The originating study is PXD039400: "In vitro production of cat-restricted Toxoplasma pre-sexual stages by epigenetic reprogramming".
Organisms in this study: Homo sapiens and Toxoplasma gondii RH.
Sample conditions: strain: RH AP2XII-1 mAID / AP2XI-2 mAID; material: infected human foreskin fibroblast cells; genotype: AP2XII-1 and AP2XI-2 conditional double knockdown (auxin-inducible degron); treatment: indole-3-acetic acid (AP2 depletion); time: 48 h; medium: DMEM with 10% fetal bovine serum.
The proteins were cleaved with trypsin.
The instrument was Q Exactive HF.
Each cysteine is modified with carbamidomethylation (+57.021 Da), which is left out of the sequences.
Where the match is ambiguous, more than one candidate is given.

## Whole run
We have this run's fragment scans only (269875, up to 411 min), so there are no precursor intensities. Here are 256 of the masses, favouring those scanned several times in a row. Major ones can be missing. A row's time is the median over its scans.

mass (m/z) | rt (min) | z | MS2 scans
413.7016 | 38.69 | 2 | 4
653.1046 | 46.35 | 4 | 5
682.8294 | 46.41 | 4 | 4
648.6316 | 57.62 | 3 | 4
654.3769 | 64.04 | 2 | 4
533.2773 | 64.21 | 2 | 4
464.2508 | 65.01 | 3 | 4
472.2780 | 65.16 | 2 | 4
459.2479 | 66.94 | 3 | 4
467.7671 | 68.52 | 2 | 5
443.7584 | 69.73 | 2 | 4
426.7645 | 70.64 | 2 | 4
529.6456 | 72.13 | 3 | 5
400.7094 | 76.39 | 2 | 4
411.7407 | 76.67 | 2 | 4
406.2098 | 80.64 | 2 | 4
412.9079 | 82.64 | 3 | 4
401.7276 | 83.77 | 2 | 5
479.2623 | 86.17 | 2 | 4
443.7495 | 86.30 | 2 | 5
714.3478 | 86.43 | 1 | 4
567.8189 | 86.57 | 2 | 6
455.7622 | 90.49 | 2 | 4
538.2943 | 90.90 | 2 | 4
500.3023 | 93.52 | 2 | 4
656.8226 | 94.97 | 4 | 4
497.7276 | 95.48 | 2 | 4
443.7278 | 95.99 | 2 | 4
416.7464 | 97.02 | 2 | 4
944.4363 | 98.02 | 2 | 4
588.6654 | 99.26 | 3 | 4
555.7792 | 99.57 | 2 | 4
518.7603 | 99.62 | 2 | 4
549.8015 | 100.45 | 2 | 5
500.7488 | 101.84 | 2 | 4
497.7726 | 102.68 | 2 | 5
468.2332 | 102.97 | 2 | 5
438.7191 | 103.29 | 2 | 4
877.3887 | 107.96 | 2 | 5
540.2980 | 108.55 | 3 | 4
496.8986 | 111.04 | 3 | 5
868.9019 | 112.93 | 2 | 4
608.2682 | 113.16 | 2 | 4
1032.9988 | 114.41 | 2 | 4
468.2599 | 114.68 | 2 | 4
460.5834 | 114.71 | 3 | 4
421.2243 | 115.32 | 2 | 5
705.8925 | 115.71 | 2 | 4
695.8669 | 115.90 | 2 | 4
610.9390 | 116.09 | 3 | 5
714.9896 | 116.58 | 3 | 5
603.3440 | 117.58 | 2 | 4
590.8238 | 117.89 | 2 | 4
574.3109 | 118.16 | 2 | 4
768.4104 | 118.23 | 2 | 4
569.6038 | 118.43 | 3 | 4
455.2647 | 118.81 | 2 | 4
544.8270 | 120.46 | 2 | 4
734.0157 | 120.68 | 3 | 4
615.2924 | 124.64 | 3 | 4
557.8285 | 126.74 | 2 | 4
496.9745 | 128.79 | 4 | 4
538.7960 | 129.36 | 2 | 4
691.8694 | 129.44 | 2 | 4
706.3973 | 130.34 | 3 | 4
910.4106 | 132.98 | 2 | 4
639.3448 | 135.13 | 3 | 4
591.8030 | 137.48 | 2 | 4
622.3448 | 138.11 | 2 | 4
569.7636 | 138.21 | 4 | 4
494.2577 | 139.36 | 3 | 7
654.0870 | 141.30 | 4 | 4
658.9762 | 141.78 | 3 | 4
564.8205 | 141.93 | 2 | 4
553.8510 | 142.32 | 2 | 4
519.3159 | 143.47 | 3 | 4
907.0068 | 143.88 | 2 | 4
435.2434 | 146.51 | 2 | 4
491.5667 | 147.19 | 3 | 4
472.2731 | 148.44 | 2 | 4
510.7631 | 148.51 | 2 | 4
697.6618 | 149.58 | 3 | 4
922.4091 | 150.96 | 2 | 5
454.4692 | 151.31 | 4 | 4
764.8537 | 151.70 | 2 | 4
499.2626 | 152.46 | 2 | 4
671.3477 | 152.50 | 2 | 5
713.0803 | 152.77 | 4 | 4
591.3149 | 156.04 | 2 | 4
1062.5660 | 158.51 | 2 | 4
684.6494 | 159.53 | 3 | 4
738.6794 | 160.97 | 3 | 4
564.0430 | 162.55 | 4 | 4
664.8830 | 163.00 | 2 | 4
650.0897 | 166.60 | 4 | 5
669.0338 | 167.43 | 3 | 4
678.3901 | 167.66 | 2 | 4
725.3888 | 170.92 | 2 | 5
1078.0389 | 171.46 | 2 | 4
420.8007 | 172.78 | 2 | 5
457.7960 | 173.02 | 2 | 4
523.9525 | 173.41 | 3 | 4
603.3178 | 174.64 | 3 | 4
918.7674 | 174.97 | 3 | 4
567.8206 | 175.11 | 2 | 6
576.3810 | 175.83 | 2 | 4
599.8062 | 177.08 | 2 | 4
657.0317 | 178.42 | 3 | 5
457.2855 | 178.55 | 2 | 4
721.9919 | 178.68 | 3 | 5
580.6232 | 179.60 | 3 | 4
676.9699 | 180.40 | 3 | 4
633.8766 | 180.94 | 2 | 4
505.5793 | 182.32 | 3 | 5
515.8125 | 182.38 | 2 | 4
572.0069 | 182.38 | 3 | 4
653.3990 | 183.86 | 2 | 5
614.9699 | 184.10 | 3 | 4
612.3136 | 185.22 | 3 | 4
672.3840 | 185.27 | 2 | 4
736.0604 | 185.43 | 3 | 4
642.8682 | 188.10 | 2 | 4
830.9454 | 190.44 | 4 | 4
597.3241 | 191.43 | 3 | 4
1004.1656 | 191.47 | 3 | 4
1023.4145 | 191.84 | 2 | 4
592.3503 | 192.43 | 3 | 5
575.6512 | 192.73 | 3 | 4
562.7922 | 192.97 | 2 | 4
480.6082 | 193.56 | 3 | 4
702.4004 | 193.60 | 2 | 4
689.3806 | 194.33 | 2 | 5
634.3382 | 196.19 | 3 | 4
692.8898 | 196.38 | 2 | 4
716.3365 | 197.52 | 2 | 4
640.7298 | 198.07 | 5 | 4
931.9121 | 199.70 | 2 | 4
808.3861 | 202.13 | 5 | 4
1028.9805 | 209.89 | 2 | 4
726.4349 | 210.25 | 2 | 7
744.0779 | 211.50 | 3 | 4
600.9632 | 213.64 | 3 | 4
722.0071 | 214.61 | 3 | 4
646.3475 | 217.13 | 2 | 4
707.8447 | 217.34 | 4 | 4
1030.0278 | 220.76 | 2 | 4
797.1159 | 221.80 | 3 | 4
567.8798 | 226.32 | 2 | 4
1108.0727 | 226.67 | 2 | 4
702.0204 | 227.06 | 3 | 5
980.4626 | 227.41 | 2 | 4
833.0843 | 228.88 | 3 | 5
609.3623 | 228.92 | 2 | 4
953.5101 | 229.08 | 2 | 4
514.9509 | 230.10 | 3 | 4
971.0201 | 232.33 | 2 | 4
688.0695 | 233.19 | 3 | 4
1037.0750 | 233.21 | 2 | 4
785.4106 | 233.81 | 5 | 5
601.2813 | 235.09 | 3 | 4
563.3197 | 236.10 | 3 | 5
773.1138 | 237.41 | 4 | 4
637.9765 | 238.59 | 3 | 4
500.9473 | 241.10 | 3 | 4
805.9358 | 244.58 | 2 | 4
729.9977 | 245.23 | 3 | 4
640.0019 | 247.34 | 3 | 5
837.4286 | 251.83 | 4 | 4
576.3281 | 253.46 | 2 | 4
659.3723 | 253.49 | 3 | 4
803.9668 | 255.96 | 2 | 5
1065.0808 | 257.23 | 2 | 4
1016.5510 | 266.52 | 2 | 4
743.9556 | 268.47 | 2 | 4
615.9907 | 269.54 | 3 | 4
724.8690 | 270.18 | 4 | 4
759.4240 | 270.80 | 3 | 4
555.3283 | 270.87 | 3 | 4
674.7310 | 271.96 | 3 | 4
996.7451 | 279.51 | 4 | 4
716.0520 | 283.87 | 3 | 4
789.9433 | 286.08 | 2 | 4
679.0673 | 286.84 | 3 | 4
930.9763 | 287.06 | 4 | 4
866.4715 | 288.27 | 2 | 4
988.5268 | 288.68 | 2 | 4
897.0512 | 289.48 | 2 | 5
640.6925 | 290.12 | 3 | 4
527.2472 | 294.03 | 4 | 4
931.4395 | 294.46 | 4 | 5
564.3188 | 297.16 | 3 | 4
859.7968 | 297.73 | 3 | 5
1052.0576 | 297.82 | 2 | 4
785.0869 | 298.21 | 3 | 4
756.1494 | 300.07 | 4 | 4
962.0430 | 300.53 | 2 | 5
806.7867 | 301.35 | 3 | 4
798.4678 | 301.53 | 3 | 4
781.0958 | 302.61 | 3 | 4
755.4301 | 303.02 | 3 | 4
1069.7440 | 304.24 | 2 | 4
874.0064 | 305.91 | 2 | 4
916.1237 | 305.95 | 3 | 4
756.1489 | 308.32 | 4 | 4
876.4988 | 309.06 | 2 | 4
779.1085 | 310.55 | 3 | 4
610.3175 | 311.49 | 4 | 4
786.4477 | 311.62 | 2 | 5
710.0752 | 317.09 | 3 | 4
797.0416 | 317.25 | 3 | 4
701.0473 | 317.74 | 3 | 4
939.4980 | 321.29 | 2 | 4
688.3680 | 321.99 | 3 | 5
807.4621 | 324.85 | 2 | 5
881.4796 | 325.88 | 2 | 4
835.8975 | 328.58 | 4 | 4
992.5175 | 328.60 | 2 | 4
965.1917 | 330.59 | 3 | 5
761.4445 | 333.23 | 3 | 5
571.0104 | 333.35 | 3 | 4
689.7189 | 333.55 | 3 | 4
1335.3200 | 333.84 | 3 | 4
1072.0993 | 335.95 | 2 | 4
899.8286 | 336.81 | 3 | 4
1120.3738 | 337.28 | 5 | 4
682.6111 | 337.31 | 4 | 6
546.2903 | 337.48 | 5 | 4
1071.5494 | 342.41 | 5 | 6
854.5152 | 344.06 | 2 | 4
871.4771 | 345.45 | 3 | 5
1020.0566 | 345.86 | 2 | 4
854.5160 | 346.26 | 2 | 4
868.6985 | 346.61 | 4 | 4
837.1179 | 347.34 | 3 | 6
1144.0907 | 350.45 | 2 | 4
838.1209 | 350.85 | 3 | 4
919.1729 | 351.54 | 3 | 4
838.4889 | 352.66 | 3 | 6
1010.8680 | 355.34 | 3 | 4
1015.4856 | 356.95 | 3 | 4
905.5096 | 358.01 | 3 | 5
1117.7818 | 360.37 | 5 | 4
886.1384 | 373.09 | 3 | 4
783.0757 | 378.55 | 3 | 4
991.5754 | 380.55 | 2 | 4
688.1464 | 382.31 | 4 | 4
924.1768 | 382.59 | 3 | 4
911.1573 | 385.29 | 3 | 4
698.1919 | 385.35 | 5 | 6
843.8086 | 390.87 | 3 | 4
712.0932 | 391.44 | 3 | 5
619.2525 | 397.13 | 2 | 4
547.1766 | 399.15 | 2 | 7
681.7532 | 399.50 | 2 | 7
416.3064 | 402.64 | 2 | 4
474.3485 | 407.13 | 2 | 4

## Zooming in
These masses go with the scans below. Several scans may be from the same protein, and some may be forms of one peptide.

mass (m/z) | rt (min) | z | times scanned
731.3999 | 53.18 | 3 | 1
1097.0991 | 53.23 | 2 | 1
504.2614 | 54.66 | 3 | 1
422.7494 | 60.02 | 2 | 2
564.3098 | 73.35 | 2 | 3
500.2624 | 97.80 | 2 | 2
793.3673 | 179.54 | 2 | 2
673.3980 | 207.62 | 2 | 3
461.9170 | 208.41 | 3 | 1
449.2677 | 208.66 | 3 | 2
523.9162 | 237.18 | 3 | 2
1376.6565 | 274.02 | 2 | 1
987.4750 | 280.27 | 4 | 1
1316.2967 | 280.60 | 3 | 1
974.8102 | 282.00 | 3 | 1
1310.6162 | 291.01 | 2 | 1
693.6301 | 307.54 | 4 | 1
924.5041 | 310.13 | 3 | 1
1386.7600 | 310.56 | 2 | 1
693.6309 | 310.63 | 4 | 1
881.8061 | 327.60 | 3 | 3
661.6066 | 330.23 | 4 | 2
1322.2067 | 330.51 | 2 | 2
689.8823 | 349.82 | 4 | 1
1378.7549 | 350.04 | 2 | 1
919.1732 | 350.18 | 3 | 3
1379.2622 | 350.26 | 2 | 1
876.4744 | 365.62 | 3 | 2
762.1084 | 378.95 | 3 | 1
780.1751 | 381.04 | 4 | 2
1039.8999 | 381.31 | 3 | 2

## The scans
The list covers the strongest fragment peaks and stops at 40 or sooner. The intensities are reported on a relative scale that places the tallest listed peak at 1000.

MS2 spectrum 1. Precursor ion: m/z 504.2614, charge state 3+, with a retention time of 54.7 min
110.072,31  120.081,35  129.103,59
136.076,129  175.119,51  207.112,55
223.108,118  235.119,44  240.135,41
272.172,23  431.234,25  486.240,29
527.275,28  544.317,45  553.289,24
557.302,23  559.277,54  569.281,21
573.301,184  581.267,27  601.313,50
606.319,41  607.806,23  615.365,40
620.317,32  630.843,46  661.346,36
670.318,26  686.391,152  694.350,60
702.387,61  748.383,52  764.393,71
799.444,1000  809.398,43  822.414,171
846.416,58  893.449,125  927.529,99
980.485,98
Peak assignments: 120.081 [immonium F] | 136.076 [immonium Y] | 175.119 [y1] | 223.108 [a2] | 431.234 [y3] | 544.317 [y4] | 615.365 [y5] | 630.843 [y11^2+] | 702.387 [y6] | 799.444 [y7] | 809.398 [b7] | 927.529 [y8]
Call: SYGFEKPSAIQQR, 0.99

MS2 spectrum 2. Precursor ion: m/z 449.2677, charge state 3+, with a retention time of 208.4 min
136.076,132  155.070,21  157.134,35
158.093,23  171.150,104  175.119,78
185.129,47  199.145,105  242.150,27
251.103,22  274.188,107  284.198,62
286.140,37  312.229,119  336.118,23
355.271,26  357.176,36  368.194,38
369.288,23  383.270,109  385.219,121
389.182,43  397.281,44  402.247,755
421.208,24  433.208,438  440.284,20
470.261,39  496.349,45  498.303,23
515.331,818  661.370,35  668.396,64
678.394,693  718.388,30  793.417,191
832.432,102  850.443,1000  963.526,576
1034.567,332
Peak assignments: 136.076 [immonium Y] | 157.134 [int LA-CO] | 158.093 [y1-NH3] | 171.150 [a2] | 175.119 [y1] | 185.129 [int LA] | 199.145 [b2] | 242.150 [int LQ] | 274.188 [y2] | 284.198 [int VLA] | 286.140 [int LGD] | 312.229 [b3] | 336.118 [int GDY] | 355.271 [a4] | 357.176 [int ALGD] | 383.270 [b4] | 385.219 [y3-NH3] | 397.281 [int VLAL] | 402.247 [y3] | 496.349 [b5] | 498.303 [y4-NH3] | 515.331 [y4] | 661.370 [y5-NH3] | 668.396 [b7] | 678.394 [y5] | 793.417 [y6] | 832.432 [y7-H2O] | 850.443 [y7] | 963.526 [y8] | 1034.567 [y9]
Call: VVLALGDYLQVR, 0.99

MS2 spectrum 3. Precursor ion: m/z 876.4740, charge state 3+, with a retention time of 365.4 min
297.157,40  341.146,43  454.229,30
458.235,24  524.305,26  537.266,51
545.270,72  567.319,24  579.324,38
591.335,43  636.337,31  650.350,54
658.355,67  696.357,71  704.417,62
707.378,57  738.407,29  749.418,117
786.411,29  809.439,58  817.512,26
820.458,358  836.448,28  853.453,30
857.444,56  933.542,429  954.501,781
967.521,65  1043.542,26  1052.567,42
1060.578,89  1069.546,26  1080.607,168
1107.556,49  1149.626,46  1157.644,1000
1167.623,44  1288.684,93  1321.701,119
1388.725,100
Peak assignments: 341.146 [int PQD] | 454.229 [int PQDI] | 537.266 [int PPDVQ] | 579.324 [y10^2+] | 591.335 [y5] | 636.337 [y11-NH3^2+] | 650.350 [b6] | 696.357 [int PQDILE] | 704.417 [y6] | 749.418 [b7] | 817.512 [y7] | 820.458 [b8] | 933.542 [b9] | 1060.578 [y9] | 1080.607 [b10] | 1149.626 [b11-H2O] | 1157.644 [y10] | 1167.623 [b11] | 1288.684 [y11] | 1321.701 [b13-H2O]
Call: LPPDVQVALFSATMPQDILELTTK, 0.99

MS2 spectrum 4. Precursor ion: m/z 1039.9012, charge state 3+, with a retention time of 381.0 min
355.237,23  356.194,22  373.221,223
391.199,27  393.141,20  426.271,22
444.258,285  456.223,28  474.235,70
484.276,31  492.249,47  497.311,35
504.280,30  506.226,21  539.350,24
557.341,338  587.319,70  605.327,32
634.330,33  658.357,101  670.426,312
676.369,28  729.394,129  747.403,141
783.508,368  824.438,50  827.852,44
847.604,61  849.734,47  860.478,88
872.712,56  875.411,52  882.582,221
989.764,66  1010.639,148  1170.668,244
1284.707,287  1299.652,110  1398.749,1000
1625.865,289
Peak assignments: 355.237 [int LQL] | 356.194 [y3-NH3] | 373.221 [y3] | 391.199 [int YNI] | 393.141 [int DYN] | 426.271 [int ALQL] | 444.258 [y4] | 456.223 [int NINN] | 474.235 [b5-H2O] | 492.249 [b5] | 497.311 [y9-NH3^2+] | 506.226 [int IDYN] | 557.341 [y5] | 587.319 [b6-H2O] | 605.327 [b6] | 658.357 [b7-H2O] | 670.426 [y6] | 676.369 [b7] | 729.394 [b8-H2O] | 747.403 [b8] | 783.508 [y7] | 860.478 [b9] | 882.582 [y8] | 1010.639 [y9] | 1170.668 [y10] | 1284.707 [y11] | 1398.749 [y12] | 1625.865 [y14]
Call: TATFAIAALQLIDYNINNCQVLILAPTR, 0.99

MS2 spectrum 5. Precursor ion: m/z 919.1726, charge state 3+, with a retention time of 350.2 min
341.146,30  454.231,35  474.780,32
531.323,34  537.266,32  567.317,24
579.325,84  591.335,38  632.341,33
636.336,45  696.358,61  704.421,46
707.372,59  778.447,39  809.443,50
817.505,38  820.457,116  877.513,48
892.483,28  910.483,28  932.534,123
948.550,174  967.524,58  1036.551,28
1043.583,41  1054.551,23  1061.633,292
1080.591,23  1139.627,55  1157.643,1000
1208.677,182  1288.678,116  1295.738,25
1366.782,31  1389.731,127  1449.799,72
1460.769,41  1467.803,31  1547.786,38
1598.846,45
Against scan 3, this peptide measures about 128.10 Da heavier. Shared peaks include scan 3's y5, y6, y7, y10, y10^2+ and y11. Moved by the same mass: that scan's b6 to 778.447 (b7 here), b7 to 877.513 (b8 here), b8 to 948.550 (b9 here), b9 to 1061.633 (b10 here), b11 to 1295.738 (b12 here).
Peak assignments: 341.146 [int PQD] | 454.231 [int PQDI] | 474.780 [b9^2+] | 531.323 [b10^2+] | 537.266 [int PPDVQ] | 567.317 [int PQDIL] | 579.325 [y10^2+] | 591.335 [y5] | 636.336 [y11-NH3^2+] | 696.358 [int PQDILE] | 704.421 [y6] | 778.447 [b7] | 817.505 [y7] | 877.513 [b8] | 932.534 [y8] | 948.550 [b9] | 1061.633 [b10] | 1139.627 [y10-H2O] | 1157.643 [y10] | 1288.678 [y11] | 1295.738 [b12] | 1366.782 [b13] | 1389.731 [y12] | 1449.799 [b14-H2O] | 1460.769 [y13] | 1547.786 [y14] | 1598.846 [b15]
Call: KLPPDVQVALFSATMPQDILELTTK, 0.99

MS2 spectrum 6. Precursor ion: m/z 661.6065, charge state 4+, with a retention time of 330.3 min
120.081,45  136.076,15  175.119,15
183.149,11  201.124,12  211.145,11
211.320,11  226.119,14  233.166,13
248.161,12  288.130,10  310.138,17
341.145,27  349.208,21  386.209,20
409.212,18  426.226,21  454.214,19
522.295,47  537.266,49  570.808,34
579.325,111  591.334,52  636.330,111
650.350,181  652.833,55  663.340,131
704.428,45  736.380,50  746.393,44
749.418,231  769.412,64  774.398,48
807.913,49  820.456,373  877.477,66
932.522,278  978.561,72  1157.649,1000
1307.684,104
Compared with scan 3, the neutral mass is about 16.00 Da heavier. Recurring here: that scan's b6, b7, b8, y5, y6, y10 and y10^2+.
Peak assignments: 120.081 [immonium F] | 183.149 [a2] | 211.145 [b2] | 226.119 [int PQ] | 248.161 [y2] | 310.138 [int PPD] | 341.145 [int PQD] | 349.208 [y3] | 522.295 [b5] | 537.266 [int PPDVQ] | 570.808 [y10-NH3^2+] | 579.325 [y10^2+] | 591.334 [y5] | 636.330 [int PPDVQV] | 650.350 [b6] | 652.833 [y11^2+] | 704.428 [y6] | 749.418 [b7] | 820.456 [b8] | 932.522 [y8] | 1157.649 [y10]
Call: LPPDVQVALFSATM(+15.99)PQDILELTTK, 0.99

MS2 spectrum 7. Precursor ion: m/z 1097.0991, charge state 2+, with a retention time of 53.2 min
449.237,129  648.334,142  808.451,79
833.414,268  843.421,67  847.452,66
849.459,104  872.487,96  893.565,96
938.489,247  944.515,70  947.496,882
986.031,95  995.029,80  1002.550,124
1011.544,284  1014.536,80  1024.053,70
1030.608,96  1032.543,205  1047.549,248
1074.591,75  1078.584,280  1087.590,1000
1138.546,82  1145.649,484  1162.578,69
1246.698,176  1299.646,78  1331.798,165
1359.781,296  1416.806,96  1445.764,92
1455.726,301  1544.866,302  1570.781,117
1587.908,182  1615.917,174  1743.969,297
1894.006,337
Peak assignments: 449.237 [y5] | 648.334 [y7] | 808.451 [b15^2+] | 833.414 [y9] | 872.487 [b16^2+] | 893.565 [b8] | 938.489 [y18-H2O^2+] | 944.515 [b18^2+] | 947.496 [y18^2+] | 986.031 [b19-H2O^2+] | 995.029 [b19^2+] | 1002.550 [y19-H2O^2+] | 1011.544 [y19^2+] | 1014.536 [b20-H2O^2+] | 1030.608 [b9] | 1047.549 [y11] | 1087.590 [parent-H2O^2+] | 1145.649 [b10] | 1162.578 [y12] | 1246.698 [b11] | 1299.646 [y13] | 1359.781 [b12] | 1416.806 [b13] | 1455.726 [y14] | 1544.866 [b14] | 1570.781 [y15] | 1587.908 [a15] | 1615.917 [b15] | 1743.969 [b16] | 1894.006 [y18]
Call: GIKPILDRHDTIGQAQSGTGK with an M+1 precursor, 0.99

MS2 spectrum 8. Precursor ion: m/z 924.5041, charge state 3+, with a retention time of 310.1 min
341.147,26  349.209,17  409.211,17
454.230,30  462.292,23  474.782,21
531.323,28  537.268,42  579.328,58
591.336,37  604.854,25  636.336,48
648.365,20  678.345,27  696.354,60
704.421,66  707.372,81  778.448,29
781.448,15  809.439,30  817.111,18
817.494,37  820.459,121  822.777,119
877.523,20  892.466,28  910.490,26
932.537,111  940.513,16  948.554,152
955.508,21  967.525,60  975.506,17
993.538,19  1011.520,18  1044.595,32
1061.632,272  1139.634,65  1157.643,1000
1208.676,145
Relative to scan 5, the neutral mass is about 15.99 Da heavier. The peaks in common include scan 5's b10, b10^2+, y5, y6, y7, y8, y10 and y10^2+.
Peak assignments: 341.147 [int PQD] | 349.209 [y3] | 409.211 [int PPDV] | 454.230 [int PQDI] | 462.292 [y4] | 474.782 [b9^2+] | 531.323 [b10^2+] | 537.268 [int PPDVQ] | 579.328 [y10^2+] | 591.336 [y5] | 604.854 [b11^2+] | 636.336 [int PPDVQV] | 648.365 [b12^2+] | 696.354 [int PQDILE] | 704.421 [y6] | 778.448 [b7] | 817.494 [y7] | 877.523 [b8] | 932.537 [y8] | 948.554 [b9] | 1044.595 [b10-NH3] | 1061.632 [b10] | 1139.634 [y10-H2O] | 1157.643 [y10]
Call: KLPPDVQVALFSATM(+15.99)PQDILELTTK, 0.99

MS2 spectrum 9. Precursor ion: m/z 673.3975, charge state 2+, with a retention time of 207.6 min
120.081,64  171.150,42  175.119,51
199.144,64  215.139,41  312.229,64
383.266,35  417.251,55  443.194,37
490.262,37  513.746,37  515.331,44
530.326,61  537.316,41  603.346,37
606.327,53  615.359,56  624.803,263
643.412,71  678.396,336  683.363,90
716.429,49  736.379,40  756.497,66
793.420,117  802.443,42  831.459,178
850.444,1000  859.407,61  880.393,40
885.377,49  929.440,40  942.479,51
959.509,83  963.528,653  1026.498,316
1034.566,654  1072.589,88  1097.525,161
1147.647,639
The same neutral mass as scan 2, at another charge. Shared peaks include that scan's b4, y1, y4, y5, y6, y7, y8 and y9.
Peak assignments: 171.150 [a2] | 175.119 [y1] | 199.144 [b2] | 312.229 [b3] | 383.266 [b4] | 515.331 [y4] | 678.396 [y5] | 793.420 [y6] | 831.459 [b8] | 850.444 [y7] | 963.528 [y8] | 1034.566 [y9] | 1147.647 [y10]
Call: VVLALGDYLQVR, 0.99

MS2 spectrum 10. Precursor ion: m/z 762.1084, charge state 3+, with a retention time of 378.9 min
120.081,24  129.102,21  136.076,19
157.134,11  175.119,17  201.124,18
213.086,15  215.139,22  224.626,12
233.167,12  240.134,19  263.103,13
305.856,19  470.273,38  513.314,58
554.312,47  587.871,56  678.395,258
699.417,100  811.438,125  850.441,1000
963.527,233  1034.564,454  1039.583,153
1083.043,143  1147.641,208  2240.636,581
Relative to scan 2, the neutral mass is about 938.52 Da heavier. Shared peaks include scan 2's y1, y5, y7, y8 and y9.
Peak assignments: 136.076 [immonium Y] | 175.119 [y1] | 215.139 [a2] | 470.273 [b8^2+] | 678.395 [y5] | 811.438 [b7] | 850.441 [y7] | 963.527 [y8] | 1034.564 [y9] | 1147.641 [y10]
Call: ELAQQIQKVVLALGDYLQVR, 0.90

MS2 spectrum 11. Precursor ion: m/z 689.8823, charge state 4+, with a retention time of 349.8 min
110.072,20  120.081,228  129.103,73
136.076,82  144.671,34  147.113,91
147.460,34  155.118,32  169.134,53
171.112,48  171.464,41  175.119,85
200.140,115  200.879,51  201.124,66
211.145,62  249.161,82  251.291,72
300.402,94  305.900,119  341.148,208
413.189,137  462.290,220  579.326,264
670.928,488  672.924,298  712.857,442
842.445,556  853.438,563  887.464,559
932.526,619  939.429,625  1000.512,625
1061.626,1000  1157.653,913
Peak assignments: 120.081 [immonium F] | 129.103 [y1-H2O] | 147.113 [y1] | 341.148 [int PQD] | 462.290 [y4] | 579.326 [y10^2+] | 932.526 [y8] | 1061.626 [b10] | 1157.653 [y10]
Call: KLPPDVQVALFSATMPQDILELTTK with an M+1 precursor, 0.60 / something unlisted, 0.40

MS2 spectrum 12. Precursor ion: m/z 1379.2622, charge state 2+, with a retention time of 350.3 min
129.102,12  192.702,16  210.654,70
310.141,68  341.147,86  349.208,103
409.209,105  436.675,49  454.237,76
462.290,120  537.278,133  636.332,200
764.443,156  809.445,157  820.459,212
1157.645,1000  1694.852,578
Peak assignments: 129.102 [y1-H2O] | 310.141 [int PPD] | 341.147 [int PQD] | 349.208 [y3] | 409.209 [int PPDV] | 462.290 [y4] | 636.332 [int PPDVQV] | 1157.645 [y10] | 1694.852 [y15]
Call: KLPPDVQVALFSATMPQDILELTTK with an M+2 precursor, 0.60 / something unlisted, 0.40

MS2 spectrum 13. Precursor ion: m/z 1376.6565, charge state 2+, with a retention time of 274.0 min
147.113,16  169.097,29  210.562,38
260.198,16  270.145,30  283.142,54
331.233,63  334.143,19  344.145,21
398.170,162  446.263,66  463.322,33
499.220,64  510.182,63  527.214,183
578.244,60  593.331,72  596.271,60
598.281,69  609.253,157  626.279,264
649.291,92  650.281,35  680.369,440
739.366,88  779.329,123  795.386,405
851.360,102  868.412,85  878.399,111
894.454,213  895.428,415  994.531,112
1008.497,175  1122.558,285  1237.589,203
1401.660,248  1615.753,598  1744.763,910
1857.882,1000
Peak assignments: 147.113 [y1] | 169.097 [b2] | 260.198 [y2] | 270.145 [b3] | 283.142 [int PAN] | 331.233 [y3] | 344.145 [int DEV] | 398.170 [int PAND] | 446.263 [y4] | 527.214 [int PANDE] | 593.331 [y5] | 596.271 [int PTPAND] | 626.279 [int PANDEV] | 649.291 [b7-H2O] | 650.281 [b7-NH3] | 680.369 [y6] | 779.329 [b8-NH3] | 795.386 [y7] | 878.399 [b9-NH3] | 894.454 [y8] | 895.428 [b9] | 1008.497 [b10] | 1122.558 [y10] | 1237.589 [y11] | 1615.753 [y14] | 1744.763 [y15] | 1857.882 [y16]
Call: APTPANDEVIETNYDEVVDSFDALK, 0.99

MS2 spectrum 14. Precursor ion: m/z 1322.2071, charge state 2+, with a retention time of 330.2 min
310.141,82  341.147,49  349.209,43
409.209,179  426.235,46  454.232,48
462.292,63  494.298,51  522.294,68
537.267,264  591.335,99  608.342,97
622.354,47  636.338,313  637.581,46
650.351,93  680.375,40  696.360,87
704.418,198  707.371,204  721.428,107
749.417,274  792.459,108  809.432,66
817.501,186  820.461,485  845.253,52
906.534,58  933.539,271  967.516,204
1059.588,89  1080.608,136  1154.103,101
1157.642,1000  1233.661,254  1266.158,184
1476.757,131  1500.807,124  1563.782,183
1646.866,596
The same neutral mass as scan 6, at another charge and at about the same time. The peaks in common include that scan's b5, b6, b7, b8, y3, y5, y6 and y10.
Peak assignments: 310.141 [int PPD] | 341.147 [int PQD] | 349.209 [y3] | 409.209 [int PPDV] | 454.232 [int PQDI] | 462.292 [y4] | 494.298 [a5] | 522.294 [b5] | 537.267 [int PPDVQ] | 591.335 [y5] | 622.354 [a6] | 636.338 [int PPDVQV] | 650.351 [b6] | 696.360 [int PQDILE] | 704.418 [y6] | 721.428 [a7] | 749.417 [b7] | 792.459 [a8] | 817.501 [y7] | 820.461 [b8] | 933.539 [b9] | 1080.608 [b10] | 1157.642 [y10] | 1476.757 [y13] | 1563.782 [y14] | 1646.866 [y15-CH4SO]
Call: LPPDVQVALFSATM(+15.99)PQDILELTTK, 0.99

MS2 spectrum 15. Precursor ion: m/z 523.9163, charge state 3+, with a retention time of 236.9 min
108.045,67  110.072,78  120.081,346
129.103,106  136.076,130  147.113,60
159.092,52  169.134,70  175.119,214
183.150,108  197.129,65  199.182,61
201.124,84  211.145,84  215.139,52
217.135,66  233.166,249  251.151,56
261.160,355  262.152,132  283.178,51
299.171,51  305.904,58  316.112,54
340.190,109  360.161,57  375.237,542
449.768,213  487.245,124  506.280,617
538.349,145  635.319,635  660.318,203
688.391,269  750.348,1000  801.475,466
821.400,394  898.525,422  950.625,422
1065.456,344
Peak assignments: 120.081 [immonium F] | 175.119 [y1] | 201.124 [int LS] | 233.166 [a2] | 261.160 [b2] | 262.152 [y2] | 360.161 [int IMD] | 375.237 [y3] | 506.280 [y4] | 635.319 [y5] | 750.348 [y6] | 1065.456 [y9]
Call: LFIMDEADEMLSR, 0.99

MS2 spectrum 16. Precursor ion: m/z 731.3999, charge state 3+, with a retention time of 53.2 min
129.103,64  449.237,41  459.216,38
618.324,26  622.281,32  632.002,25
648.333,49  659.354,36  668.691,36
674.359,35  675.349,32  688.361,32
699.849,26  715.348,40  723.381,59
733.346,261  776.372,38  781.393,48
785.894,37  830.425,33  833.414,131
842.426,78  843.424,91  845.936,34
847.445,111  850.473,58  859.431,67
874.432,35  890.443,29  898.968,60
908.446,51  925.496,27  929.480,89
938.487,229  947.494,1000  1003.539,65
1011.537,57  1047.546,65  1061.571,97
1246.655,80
Peak assignments: 129.103 [y1-H2O] | 449.237 [y5] | 632.002 [y18^3+] | 648.333 [y7] | 833.414 [y9] | 842.426 [y16^2+] | 898.968 [y17^2+] | 929.480 [y10-NH3] | 938.487 [y18-H2O^2+] | 947.494 [y18^2+] | 1011.537 [y19^2+] | 1047.546 [y11]
Call: GIKPILDRHDTIGQAQSGTGK, 0.90

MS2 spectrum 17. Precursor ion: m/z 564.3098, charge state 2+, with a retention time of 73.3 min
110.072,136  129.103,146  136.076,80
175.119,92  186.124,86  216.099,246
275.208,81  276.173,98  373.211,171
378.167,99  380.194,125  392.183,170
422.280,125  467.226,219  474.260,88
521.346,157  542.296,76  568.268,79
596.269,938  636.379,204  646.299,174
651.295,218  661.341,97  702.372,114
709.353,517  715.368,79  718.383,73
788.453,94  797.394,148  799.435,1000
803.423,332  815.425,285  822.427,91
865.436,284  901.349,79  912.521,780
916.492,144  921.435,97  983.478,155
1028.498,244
Peak assignments: 129.103 [y1-H2O] | 136.076 [immonium Y] | 216.099 [b2] | 275.208 [y2] | 378.167 [int YDV] | 392.183 [int IYD] | 422.280 [y3] | 521.346 [y4] | 636.379 [y5] | 799.435 [y6] | 912.521 [y7]
Call: SQIYDVFKK, 0.99

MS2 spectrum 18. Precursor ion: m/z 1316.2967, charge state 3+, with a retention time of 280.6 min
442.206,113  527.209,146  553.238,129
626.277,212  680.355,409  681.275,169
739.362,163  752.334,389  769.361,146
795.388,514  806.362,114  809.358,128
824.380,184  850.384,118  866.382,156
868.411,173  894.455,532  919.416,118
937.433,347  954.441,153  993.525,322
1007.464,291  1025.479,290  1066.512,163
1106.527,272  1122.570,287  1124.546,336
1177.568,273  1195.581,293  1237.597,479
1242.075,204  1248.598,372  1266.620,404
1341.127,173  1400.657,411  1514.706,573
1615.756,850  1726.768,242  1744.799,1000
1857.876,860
Relative to scan 13, the neutral mass is about 1194.57 Da heavier. The peaks in common include scan 13's y7, y8, y10, y11, y14, y15 and y16.
Peak assignments: 442.206 [b4] | 527.209 [int PANDE] | 553.238 [b5-NH3] | 626.277 [int PANDEV] | 752.334 [b7-NH3] | 769.361 [b7] | 795.388 [y7] | 809.358 [b8-NH3] | 866.382 [b9-NH3] | 894.455 [y8] | 954.441 [b10] | 993.525 [y9] | 1007.464 [b11-H2O] | 1025.479 [b11] | 1106.527 [b12-H2O] | 1122.570 [y10] | 1124.546 [b12] | 1177.568 [b13-H2O] | 1195.581 [b13] | 1237.597 [y11] | 1242.075 [y22^2+] | 1248.598 [b14-H2O] | 1266.620 [b14] | 1341.127 [y24^2+] | 1400.657 [y12] | 1514.706 [y13] | 1615.756 [y14] | 1726.768 [y15-H2O] | 1744.799 [y15] | 1857.876 [y16]
Call: QQQGQQAGGAAVAAPTPANDEVIETNYDEVVDSFDALK, 0.99

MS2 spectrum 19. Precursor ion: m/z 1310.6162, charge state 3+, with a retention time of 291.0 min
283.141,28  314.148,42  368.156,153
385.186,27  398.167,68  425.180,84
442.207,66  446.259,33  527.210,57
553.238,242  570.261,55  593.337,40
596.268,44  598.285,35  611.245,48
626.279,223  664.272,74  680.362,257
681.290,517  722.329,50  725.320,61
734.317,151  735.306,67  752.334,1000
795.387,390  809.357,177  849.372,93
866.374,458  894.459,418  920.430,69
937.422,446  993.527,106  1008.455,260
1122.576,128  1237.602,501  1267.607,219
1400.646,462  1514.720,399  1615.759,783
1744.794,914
Relative to scan 18, the neutral mass is about 17.04 Da lighter. Shared peaks include scan 18's y7, y8, y9, y10, y11, y12, y13 and y15. Moved by the same mass: scan 18's b7 to 752.334, b11 to 1008.455.
Peak assignments: 283.141 [int PAN] | 314.148 [int QQG] | 368.156 [b3] | 385.186 [int GQQA] | 398.167 [int PAND] | 425.180 [b4] | 442.207 [int QQGQ] | 446.259 [y4] | 527.210 [int PANDE] | 553.238 [b5] | 593.337 [y5] | 596.268 [int PTPAND] | 626.279 [int PANDEV] | 664.272 [b6-NH3] | 680.362 [y6] | 681.290 [b6] | 734.317 [b7-H2O] | 735.306 [b7-NH3] | 752.334 [b7] | 795.387 [y7] | 809.357 [b8] | 866.374 [b9] | 894.459 [y8] | 920.430 [y16-H2O^2+] | 937.422 [b10] | 993.527 [y9] | 1008.455 [b11] | 1122.576 [y10] | 1237.602 [y11] | 1400.646 [y12] | 1514.720 [y13] | 1615.759 [b18] | 1744.794 [y15]
Call: (-17.03)-QQQGQQAGGAAVAAPTPANDEVIETNYDEVVDSFDALK, 0.99

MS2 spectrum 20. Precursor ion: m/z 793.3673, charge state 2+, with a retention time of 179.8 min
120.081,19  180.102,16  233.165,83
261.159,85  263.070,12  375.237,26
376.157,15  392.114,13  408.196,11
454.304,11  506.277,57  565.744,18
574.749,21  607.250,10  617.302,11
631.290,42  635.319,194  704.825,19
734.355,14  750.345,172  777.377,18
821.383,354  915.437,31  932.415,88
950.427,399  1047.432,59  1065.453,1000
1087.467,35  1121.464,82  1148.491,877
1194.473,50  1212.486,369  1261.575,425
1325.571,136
Against scan 15, this peptide measures about 15.99 Da heavier. Recurring here: that scan's b2, y3, y4, y5, y6 and y9.
Peak assignments: 120.081 [immonium F] | 233.165 [a2] | 261.159 [b2] | 263.070 [int M(+15.99)D] | 375.237 [y3] | 392.114 [int M(+15.99)DE] | 408.196 [int FIM(+15.99)] | 506.277 [y4] | 617.302 [y5-H2O] | 635.319 [y5] | 750.345 [y6] | 821.383 [y7] | 932.415 [y8-H2O] | 950.427 [y8] | 1065.453 [y9] | 1148.491 [y10-CH4SO] | 1194.473 [y10-H2O] | 1212.486 [y10] | 1261.575 [y11-CH4SO] | 1325.571 [y11]
Call: LFIM(+15.99)DEADEMLSR, 0.99

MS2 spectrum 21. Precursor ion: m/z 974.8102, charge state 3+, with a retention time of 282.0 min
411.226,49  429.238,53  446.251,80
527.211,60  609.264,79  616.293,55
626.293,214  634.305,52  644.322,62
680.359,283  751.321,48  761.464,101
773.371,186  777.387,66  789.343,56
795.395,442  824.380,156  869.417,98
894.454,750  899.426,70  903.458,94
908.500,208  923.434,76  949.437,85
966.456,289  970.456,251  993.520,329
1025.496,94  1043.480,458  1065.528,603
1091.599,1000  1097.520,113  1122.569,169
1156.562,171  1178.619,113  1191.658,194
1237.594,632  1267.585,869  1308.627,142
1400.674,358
Compared with scan 13, this peptide measures about 170.11 Da heavier. The peaks in common include scan 13's y6, y7, y8, y10 and y11. Shifted by that mass: scan 13's b9 to 1065.528 (b11 here), b10 to 1178.619 (b12 here).
Peak assignments: 429.238 [y4-NH3] | 527.211 [int PANDE] | 680.359 [y6] | 777.387 [y7-H2O] | 795.395 [y7] | 894.454 [y8] | 949.437 [b10-NH3] | 966.456 [b10] | 970.456 [y17-NH3^2+] | 993.520 [y9] | 1043.480 [y18^2+] | 1065.528 [b11] | 1122.569 [y10] | 1178.619 [b12] | 1237.594 [y11] | 1400.674 [y12]
Call: VAAPTPANDEVIETNYDEVVDSFDALK, 0.90

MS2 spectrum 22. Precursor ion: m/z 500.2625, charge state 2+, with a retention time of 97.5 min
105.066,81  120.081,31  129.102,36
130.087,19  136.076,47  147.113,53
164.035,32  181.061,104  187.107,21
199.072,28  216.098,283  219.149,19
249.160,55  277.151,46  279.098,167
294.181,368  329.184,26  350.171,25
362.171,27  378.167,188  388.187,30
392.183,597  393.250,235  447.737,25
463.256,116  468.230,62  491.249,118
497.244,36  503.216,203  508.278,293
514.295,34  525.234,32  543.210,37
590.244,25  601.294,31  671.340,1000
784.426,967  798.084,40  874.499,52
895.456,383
Relative to scan 17, this peptide measures about 128.09 Da lighter. Recurring here: that scan's b2. Shifted by that mass: scan 17's y2 to 147.113 (y1 here), y3 to 294.181 (y2 here), y4 to 393.250 (y3 here), y5 to 508.278 (y4 here), y6 to 671.340 (y5 here).
Peak assignments: 120.081 [immonium F] | 129.102 [y1-H2O] | 130.087 [y1-NH3] | 136.076 [immonium Y] | 147.113 [y1] | 199.072 [b2-NH3] | 216.098 [b2] | 279.098 [int YD] | 294.181 [y2] | 329.184 [b3] | 362.171 [int DVF] | 378.167 [int YDV] | 392.183 [int IYD] | 393.250 [y3] | 447.737 [y7-H2O^2+] | 491.249 [int IYDV] | 508.278 [y4] | 525.234 [int YDVF] | 590.244 [b5-NH3] | 671.340 [y5] | 784.426 [y6] | 895.456 [y7-NH3]
Call: SQIYDVFK, 0.99

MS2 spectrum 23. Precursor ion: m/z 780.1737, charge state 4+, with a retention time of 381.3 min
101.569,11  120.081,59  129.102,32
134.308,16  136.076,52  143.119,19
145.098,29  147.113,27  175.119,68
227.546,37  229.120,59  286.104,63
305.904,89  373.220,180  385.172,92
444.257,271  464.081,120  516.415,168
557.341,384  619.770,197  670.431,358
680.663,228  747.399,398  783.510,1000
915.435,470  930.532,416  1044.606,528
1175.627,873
The same neutral mass as scan 4, in a different charge state and at about the same time. Shared peaks include scan 4's b8, y3, y4, y5, y6 and y7.
Peak assignments: 120.081 [immonium F] | 136.076 [immonium Y] | 145.098 [a2] | 175.119 [y1] | 229.120 [int ID] | 373.220 [y3] | 444.257 [y4] | 557.341 [y5] | 670.431 [y6] | 747.399 [b8] | 783.510 [y7]
Call: TATFAIAALQLIDYNINNCQVLILAPTR, 0.90

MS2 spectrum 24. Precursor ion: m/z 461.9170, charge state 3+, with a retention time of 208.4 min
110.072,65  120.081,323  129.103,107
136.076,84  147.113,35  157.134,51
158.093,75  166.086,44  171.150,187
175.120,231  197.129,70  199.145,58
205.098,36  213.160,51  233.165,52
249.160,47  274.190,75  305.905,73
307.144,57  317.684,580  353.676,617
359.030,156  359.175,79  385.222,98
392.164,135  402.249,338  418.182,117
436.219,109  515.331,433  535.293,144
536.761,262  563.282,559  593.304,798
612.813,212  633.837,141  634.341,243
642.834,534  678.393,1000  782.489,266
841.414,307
Relative to scan 2, the neutral mass is about 37.95 Da heavier. Recurring here: that scan's b2, y1, y2, y3, y4 and y5.
Peak assignments: 136.076 [immonium Y] | 158.093 [y1-NH3] | 171.150 [a2] | 175.120 [y1] | 199.145 [b2] | 213.160 [int VL] | 274.190 [y2] | 385.222 [y3-NH3] | 402.249 [y3] | 515.331 [y4] | 536.761 [y9^2+] | 593.304 [y10^2+] | 633.837 [y11-H2O^2+] | 642.834 [y11^2+] | 678.393 [y5]
Call: VVLALGDYLQVR with a calcium ion in place of two protons (+37.947 Da); the site is not settled, 0.90

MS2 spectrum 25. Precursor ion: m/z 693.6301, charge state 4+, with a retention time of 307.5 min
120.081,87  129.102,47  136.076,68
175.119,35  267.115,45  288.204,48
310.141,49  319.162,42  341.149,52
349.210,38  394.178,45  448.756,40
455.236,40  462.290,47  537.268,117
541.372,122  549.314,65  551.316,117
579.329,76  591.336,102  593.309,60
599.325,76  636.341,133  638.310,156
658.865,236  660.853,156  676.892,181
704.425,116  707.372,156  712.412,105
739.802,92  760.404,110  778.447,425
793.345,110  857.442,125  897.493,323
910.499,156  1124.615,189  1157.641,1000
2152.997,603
Same neutral mass as scan 8, in a different charge state, but 3 min earlier. Shared peaks include that scan's b7, y3, y4, y5, y6, y10 and y10^2+.
Peak assignments: 120.081 [immonium F] | 129.102 [y1-H2O] | 310.141 [int PPD] | 341.149 [int PQD] | 349.210 [y3] | 462.290 [y4] | 537.268 [int PPDVQ] | 551.316 [b5] | 579.329 [y10^2+] | 591.336 [y5] | 704.425 [y6] | 778.447 [b7] | 1157.641 [y10]
Call: KLPPDVQVALFSATM(+15.99)PQDILELTTK, 0.90

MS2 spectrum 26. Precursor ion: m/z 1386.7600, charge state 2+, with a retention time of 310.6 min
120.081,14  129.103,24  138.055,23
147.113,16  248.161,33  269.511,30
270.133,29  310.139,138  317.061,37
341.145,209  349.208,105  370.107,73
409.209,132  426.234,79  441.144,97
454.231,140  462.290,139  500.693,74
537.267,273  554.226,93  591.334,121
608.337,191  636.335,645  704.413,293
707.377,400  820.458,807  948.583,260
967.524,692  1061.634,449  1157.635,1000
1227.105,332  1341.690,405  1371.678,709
Peak assignments: 120.081 [immonium F] | 129.103 [y1-H2O] | 147.113 [y1] | 248.161 [y2] | 310.139 [int PPD] | 341.145 [int PQD] | 349.208 [y3] | 409.209 [int PPDV] | 454.231 [int PQDI] | 462.290 [y4] | 537.267 [int PPDVQ] | 591.334 [y5] | 636.335 [int PPDVQV] | 704.413 [y6] | 1061.634 [b10] | 1157.635 [y10]
Call: KLPPDVQVALFSATM(+15.99)PQDILELTTK with an M+1 precursor, 0.90

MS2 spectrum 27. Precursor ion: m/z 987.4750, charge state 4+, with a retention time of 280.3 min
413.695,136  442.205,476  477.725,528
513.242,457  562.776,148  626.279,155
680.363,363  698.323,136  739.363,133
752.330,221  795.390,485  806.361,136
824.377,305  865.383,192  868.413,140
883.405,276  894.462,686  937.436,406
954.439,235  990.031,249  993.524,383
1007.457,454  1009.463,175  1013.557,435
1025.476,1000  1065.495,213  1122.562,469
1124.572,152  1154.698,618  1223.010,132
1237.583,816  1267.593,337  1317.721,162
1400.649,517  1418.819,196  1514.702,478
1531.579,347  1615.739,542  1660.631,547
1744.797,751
The same neutral mass as scan 18, in a different charge state and at about the same time. Shared peaks include that scan's y8, y9, y10, y11, y12, y13, y14 and y15.
Peak assignments: 442.205 [b4] | 626.279 [int PANDEV] | 680.363 [y6] | 698.323 [b6] | 752.330 [b7-NH3] | 795.390 [y7] | 865.383 [b9-H2O] | 883.405 [b9] | 894.462 [y8] | 954.439 [b10] | 993.524 [y9] | 1007.457 [b11-H2O] | 1025.476 [b11] | 1122.562 [y10] | 1237.583 [y11] | 1400.649 [y12] | 1514.702 [y13] | 1615.739 [y14] | 1744.797 [y15]
Call: QQQGQQAGGAAVAAPTPANDEVIETNYDEVVDSFDALK, 0.90

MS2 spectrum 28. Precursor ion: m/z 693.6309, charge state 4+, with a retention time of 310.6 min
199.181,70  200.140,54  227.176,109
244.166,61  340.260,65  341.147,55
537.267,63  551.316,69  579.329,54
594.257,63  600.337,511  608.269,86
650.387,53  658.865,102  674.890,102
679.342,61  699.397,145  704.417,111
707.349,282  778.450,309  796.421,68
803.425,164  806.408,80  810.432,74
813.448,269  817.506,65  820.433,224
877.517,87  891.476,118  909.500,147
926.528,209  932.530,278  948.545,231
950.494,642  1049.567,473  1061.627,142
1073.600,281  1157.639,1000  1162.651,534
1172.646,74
Same precursor as scan 25, but 3 min later. Recurring here: that scan's b5, b7, y6, y10 and y10^2+.
Peak assignments: 341.147 [int PQD] | 537.267 [int PPDVQ] | 551.316 [b5] | 579.329 [y10^2+] | 650.387 [b6] | 674.890 [b13-H2O^2+] | 704.417 [y6] | 778.450 [b7] | 817.506 [y7] | 877.517 [b8] | 932.530 [y8] | 948.545 [b9] | 1061.627 [b10] | 1157.639 [y10]
Call: KLPPDVQVALFSATM(+15.99)PQDILELTTK, 0.90
Probably mixed in: NLISPDLGVVFLNVPENLK, 3+, precursor 694.39. Ions: 600.337 [y5] | 810.432 [b8] | 813.448 [y7] | 909.500 [b9] | 926.528 [y8] | 1073.600 [y9]

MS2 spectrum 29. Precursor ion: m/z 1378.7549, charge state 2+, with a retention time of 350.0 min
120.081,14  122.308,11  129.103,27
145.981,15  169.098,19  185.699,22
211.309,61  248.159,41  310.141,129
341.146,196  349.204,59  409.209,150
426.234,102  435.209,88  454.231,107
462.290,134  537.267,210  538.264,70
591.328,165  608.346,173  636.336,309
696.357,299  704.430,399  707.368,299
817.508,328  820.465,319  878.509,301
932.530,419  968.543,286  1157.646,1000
Peak assignments: 120.081 [immonium F] | 129.103 [y1-H2O] | 248.159 [y2] | 310.141 [int PPD] | 341.146 [int PQD] | 349.204 [y3] | 409.209 [int PPDV] | 454.231 [int PQDI] | 462.290 [y4] | 537.267 [int PPDVQ] | 591.328 [y5] | 636.336 [int PPDVQV] | 696.357 [int PQDILE] | 704.430 [y6] | 817.508 [y7] | 932.530 [y8] | 1157.646 [y10]
Call: KLPPDVQVALFSATMPQDILELTTK with an M+1 precursor, 0.85 / KLPPDVQ(+0.98)VALFSATMPQDILELTTK, 0.05
Deamidation and a 13C precursor both add about 1 Da.

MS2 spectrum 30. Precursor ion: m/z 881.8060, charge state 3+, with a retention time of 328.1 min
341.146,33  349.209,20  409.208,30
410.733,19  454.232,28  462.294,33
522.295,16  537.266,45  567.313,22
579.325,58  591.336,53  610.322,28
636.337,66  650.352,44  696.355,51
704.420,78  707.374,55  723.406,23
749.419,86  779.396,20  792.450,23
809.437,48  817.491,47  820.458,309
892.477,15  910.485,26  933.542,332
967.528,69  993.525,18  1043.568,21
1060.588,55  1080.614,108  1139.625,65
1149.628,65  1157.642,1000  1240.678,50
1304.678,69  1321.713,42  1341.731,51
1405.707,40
The same neutral mass as scan 6, at another charge, but 2 min earlier. Shared peaks include scan 6's b6, b7, b8, y3, y5, y6, y10 and y10^2+.
Peak assignments: 341.146 [int PQD] | 349.209 [y3] | 409.208 [int PPDV] | 454.232 [int PQDI] | 462.294 [y4] | 522.295 [b5] | 537.266 [int PPDVQ] | 567.313 [int PQDIL] | 579.325 [y10^2+] | 591.336 [y5] | 610.322 [int PDVQVA] | 636.337 [int PPDVQV] | 650.352 [b6] | 696.355 [int PQDILE] | 704.420 [y6] | 749.419 [b7] | 820.458 [b8] | 933.542 [b9] | 1043.568 [y9-NH3] | 1060.588 [y9] | 1080.614 [b10] | 1139.625 [y10-H2O] | 1149.628 [b11-H2O] | 1157.642 [y10] | 1240.678 [y11-CH4SO] | 1304.678 [y11] | 1321.713 [b13-H2O] | 1341.731 [y12-CH4SO]
Call: LPPDVQVALFSATM(+15.99)PQDILELTTK, 0.99

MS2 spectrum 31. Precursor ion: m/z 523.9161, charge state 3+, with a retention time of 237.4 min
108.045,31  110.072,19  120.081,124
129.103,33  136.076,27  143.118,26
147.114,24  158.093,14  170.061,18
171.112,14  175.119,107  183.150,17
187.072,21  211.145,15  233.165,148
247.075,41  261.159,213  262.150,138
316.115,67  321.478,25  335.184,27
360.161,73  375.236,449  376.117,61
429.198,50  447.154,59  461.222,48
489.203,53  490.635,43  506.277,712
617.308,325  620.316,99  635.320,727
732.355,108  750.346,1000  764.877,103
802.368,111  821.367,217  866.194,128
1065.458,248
Same precursor as scan 15. The peaks in common include scan 15's b2, y1, y2, y3, y4, y5, y6 and y9.
Peak assignments: 120.081 [immonium F] | 158.093 [y1-NH3] | 175.119 [y1] | 187.072 [int AD] | 233.165 [a2] | 247.075 [int MD] | 261.159 [b2] | 262.150 [y2] | 316.115 [int DEA] | 360.161 [int IMD] | 375.236 [y3] | 376.117 [int MDE] | 447.154 [int MDEA] | 489.203 [int IMDE] | 506.277 [y4] | 617.308 [y5-H2O] | 620.316 [b5] | 635.320 [y5] | 750.346 [y6] | 802.368 [b7-H2O] | 1065.458 [y9]
Call: LFIMDEADEMLSR, 0.99

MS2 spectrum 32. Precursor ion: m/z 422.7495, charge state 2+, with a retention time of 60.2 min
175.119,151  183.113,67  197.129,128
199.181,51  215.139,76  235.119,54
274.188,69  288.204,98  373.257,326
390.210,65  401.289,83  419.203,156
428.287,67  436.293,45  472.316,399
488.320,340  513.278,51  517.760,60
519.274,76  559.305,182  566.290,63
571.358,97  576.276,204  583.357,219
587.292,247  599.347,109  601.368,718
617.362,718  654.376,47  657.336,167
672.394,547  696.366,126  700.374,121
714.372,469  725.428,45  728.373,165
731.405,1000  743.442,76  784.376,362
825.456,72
Peak assignments: 175.119 [y1] | 288.204 [y2] | 401.289 [y3] | 488.320 [y4] | 599.347 [y5-H2O] | 617.362 [y5] | 714.372 [y6-NH3] | 731.405 [y6]
Call: LNESLLR, 0.99

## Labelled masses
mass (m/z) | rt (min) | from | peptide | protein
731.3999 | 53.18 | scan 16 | GIKPILDRHDTIGQAQSGTGK | RNA helicase (A0A0F7VFL4)
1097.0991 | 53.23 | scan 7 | GIKPILDRHDTIGQAQSGTGK with an M+1 precursor | RNA helicase (A0A0F7VFL4)
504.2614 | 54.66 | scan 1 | SYGFEKPSAIQQR | RNA helicase (A0A0F7VFL4)
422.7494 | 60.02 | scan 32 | LNESLLR | RNA helicase (A0A0F7VFL4)
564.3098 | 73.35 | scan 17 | SQIYDVFKK | RNA helicase (A0A0F7VFL4)
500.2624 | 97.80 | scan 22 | SQIYDVFK | RNA helicase (A0A0F7VFL4)
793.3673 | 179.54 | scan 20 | LFIM(+15.99)DEADEMLSR | RNA helicase (A0A0F7VFL4)
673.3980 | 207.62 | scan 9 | VVLALGDYLQVR | RNA helicase (A0A0F7VFL4)
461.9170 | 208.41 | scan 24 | VVLALGDYLQVR plus a calcium ion in place of two protons (+37.947 Da), site not determined | RNA helicase (A0A0F7VFL4)
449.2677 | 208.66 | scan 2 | VVLALGDYLQVR | RNA helicase (A0A0F7VFL4)
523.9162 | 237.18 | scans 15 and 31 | LFIMDEADEMLSR | RNA helicase (A0A0F7VFL4)
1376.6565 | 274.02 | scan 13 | APTPANDEVIETNYDEVVDSFDALK | RNA helicase (A0A0F7VFL4)
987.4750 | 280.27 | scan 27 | QQQGQQAGGAAVAAPTPANDEVIETNYDEVVDSFDALK | RNA helicase (A0A0F7VFL4)
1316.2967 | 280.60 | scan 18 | QQQGQQAGGAAVAAPTPANDEVIETNYDEVVDSFDALK | RNA helicase (A0A0F7VFL4)
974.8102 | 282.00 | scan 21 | VAAPTPANDEVIETNYDEVVDSFDALK | RNA helicase (A0A0F7VFL4)
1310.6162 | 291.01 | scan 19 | (-17.03)-QQQGQQAGGAAVAAPTPANDEVIETNYDEVVDSFDALK | RNA helicase (A0A0F7VFL4)
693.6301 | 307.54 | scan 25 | KLPPDVQVALFSATM(+15.99)PQDILELTTK | RNA helicase (A0A0F7VFL4)
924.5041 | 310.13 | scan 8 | KLPPDVQVALFSATM(+15.99)PQDILELTTK | RNA helicase (A0A0F7VFL4)
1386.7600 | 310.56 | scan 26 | KLPPDVQVALFSATM(+15.99)PQDILELTTK with an M+1 precursor | RNA helicase (A0A0F7VFL4)
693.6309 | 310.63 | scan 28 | KLPPDVQVALFSATM(+15.99)PQDILELTTK | RNA helicase (A0A0F7VFL4)
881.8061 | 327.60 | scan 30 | LPPDVQVALFSATM(+15.99)PQDILELTTK | RNA helicase (A0A0F7VFL4)
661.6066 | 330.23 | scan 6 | LPPDVQVALFSATM(+15.99)PQDILELTTK | RNA helicase (A0A0F7VFL4)
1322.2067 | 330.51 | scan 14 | LPPDVQVALFSATM(+15.99)PQDILELTTK | RNA helicase (A0A0F7VFL4)
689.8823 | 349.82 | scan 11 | KLPPDVQVALFSATMPQDILELTTK with an M+1 precursor (uncertain) | RNA helicase (A0A0F7VFL4), if the peptide is right
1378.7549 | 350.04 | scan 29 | KLPPDVQVALFSATMPQDILELTTK with an M+1 precursor | RNA helicase (A0A0F7VFL4)
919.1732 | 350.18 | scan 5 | KLPPDVQVALFSATMPQDILELTTK | RNA helicase (A0A0F7VFL4)
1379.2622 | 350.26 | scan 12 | KLPPDVQVALFSATMPQDILELTTK with an M+2 precursor (uncertain) | RNA helicase (A0A0F7VFL4), if the peptide is right
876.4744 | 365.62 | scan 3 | LPPDVQVALFSATMPQDILELTTK | RNA helicase (A0A0F7VFL4)
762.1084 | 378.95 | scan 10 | ELAQQIQKVVLALGDYLQVR | RNA helicase (A0A0F7VFL4)
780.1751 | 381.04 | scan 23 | TATFAIAALQLIDYNINNCQVLILAPTR | RNA helicase (A0A0F7VFL4)
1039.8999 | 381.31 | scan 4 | TATFAIAALQLIDYNINNCQVLILAPTR | RNA helicase (A0A0F7VFL4)

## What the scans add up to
- Scans 1, 2, 3, 4, 5, 6, 7, 8, 9, 10, 13, 14, 15, 16, 17, 18, 19, 20, 21, 22, 23, 24, 25, 26, 27, 28, 29, 30, 31 and 32: 14 peptides of RNA helicase (BN1205_001330, A0A0F7VFL4, Toxoplasma gondii). These scans cover residues 8-52, 56-137, 184-196 and 200-232 of its 412 residues. Scans 11 and 12 may belong here too.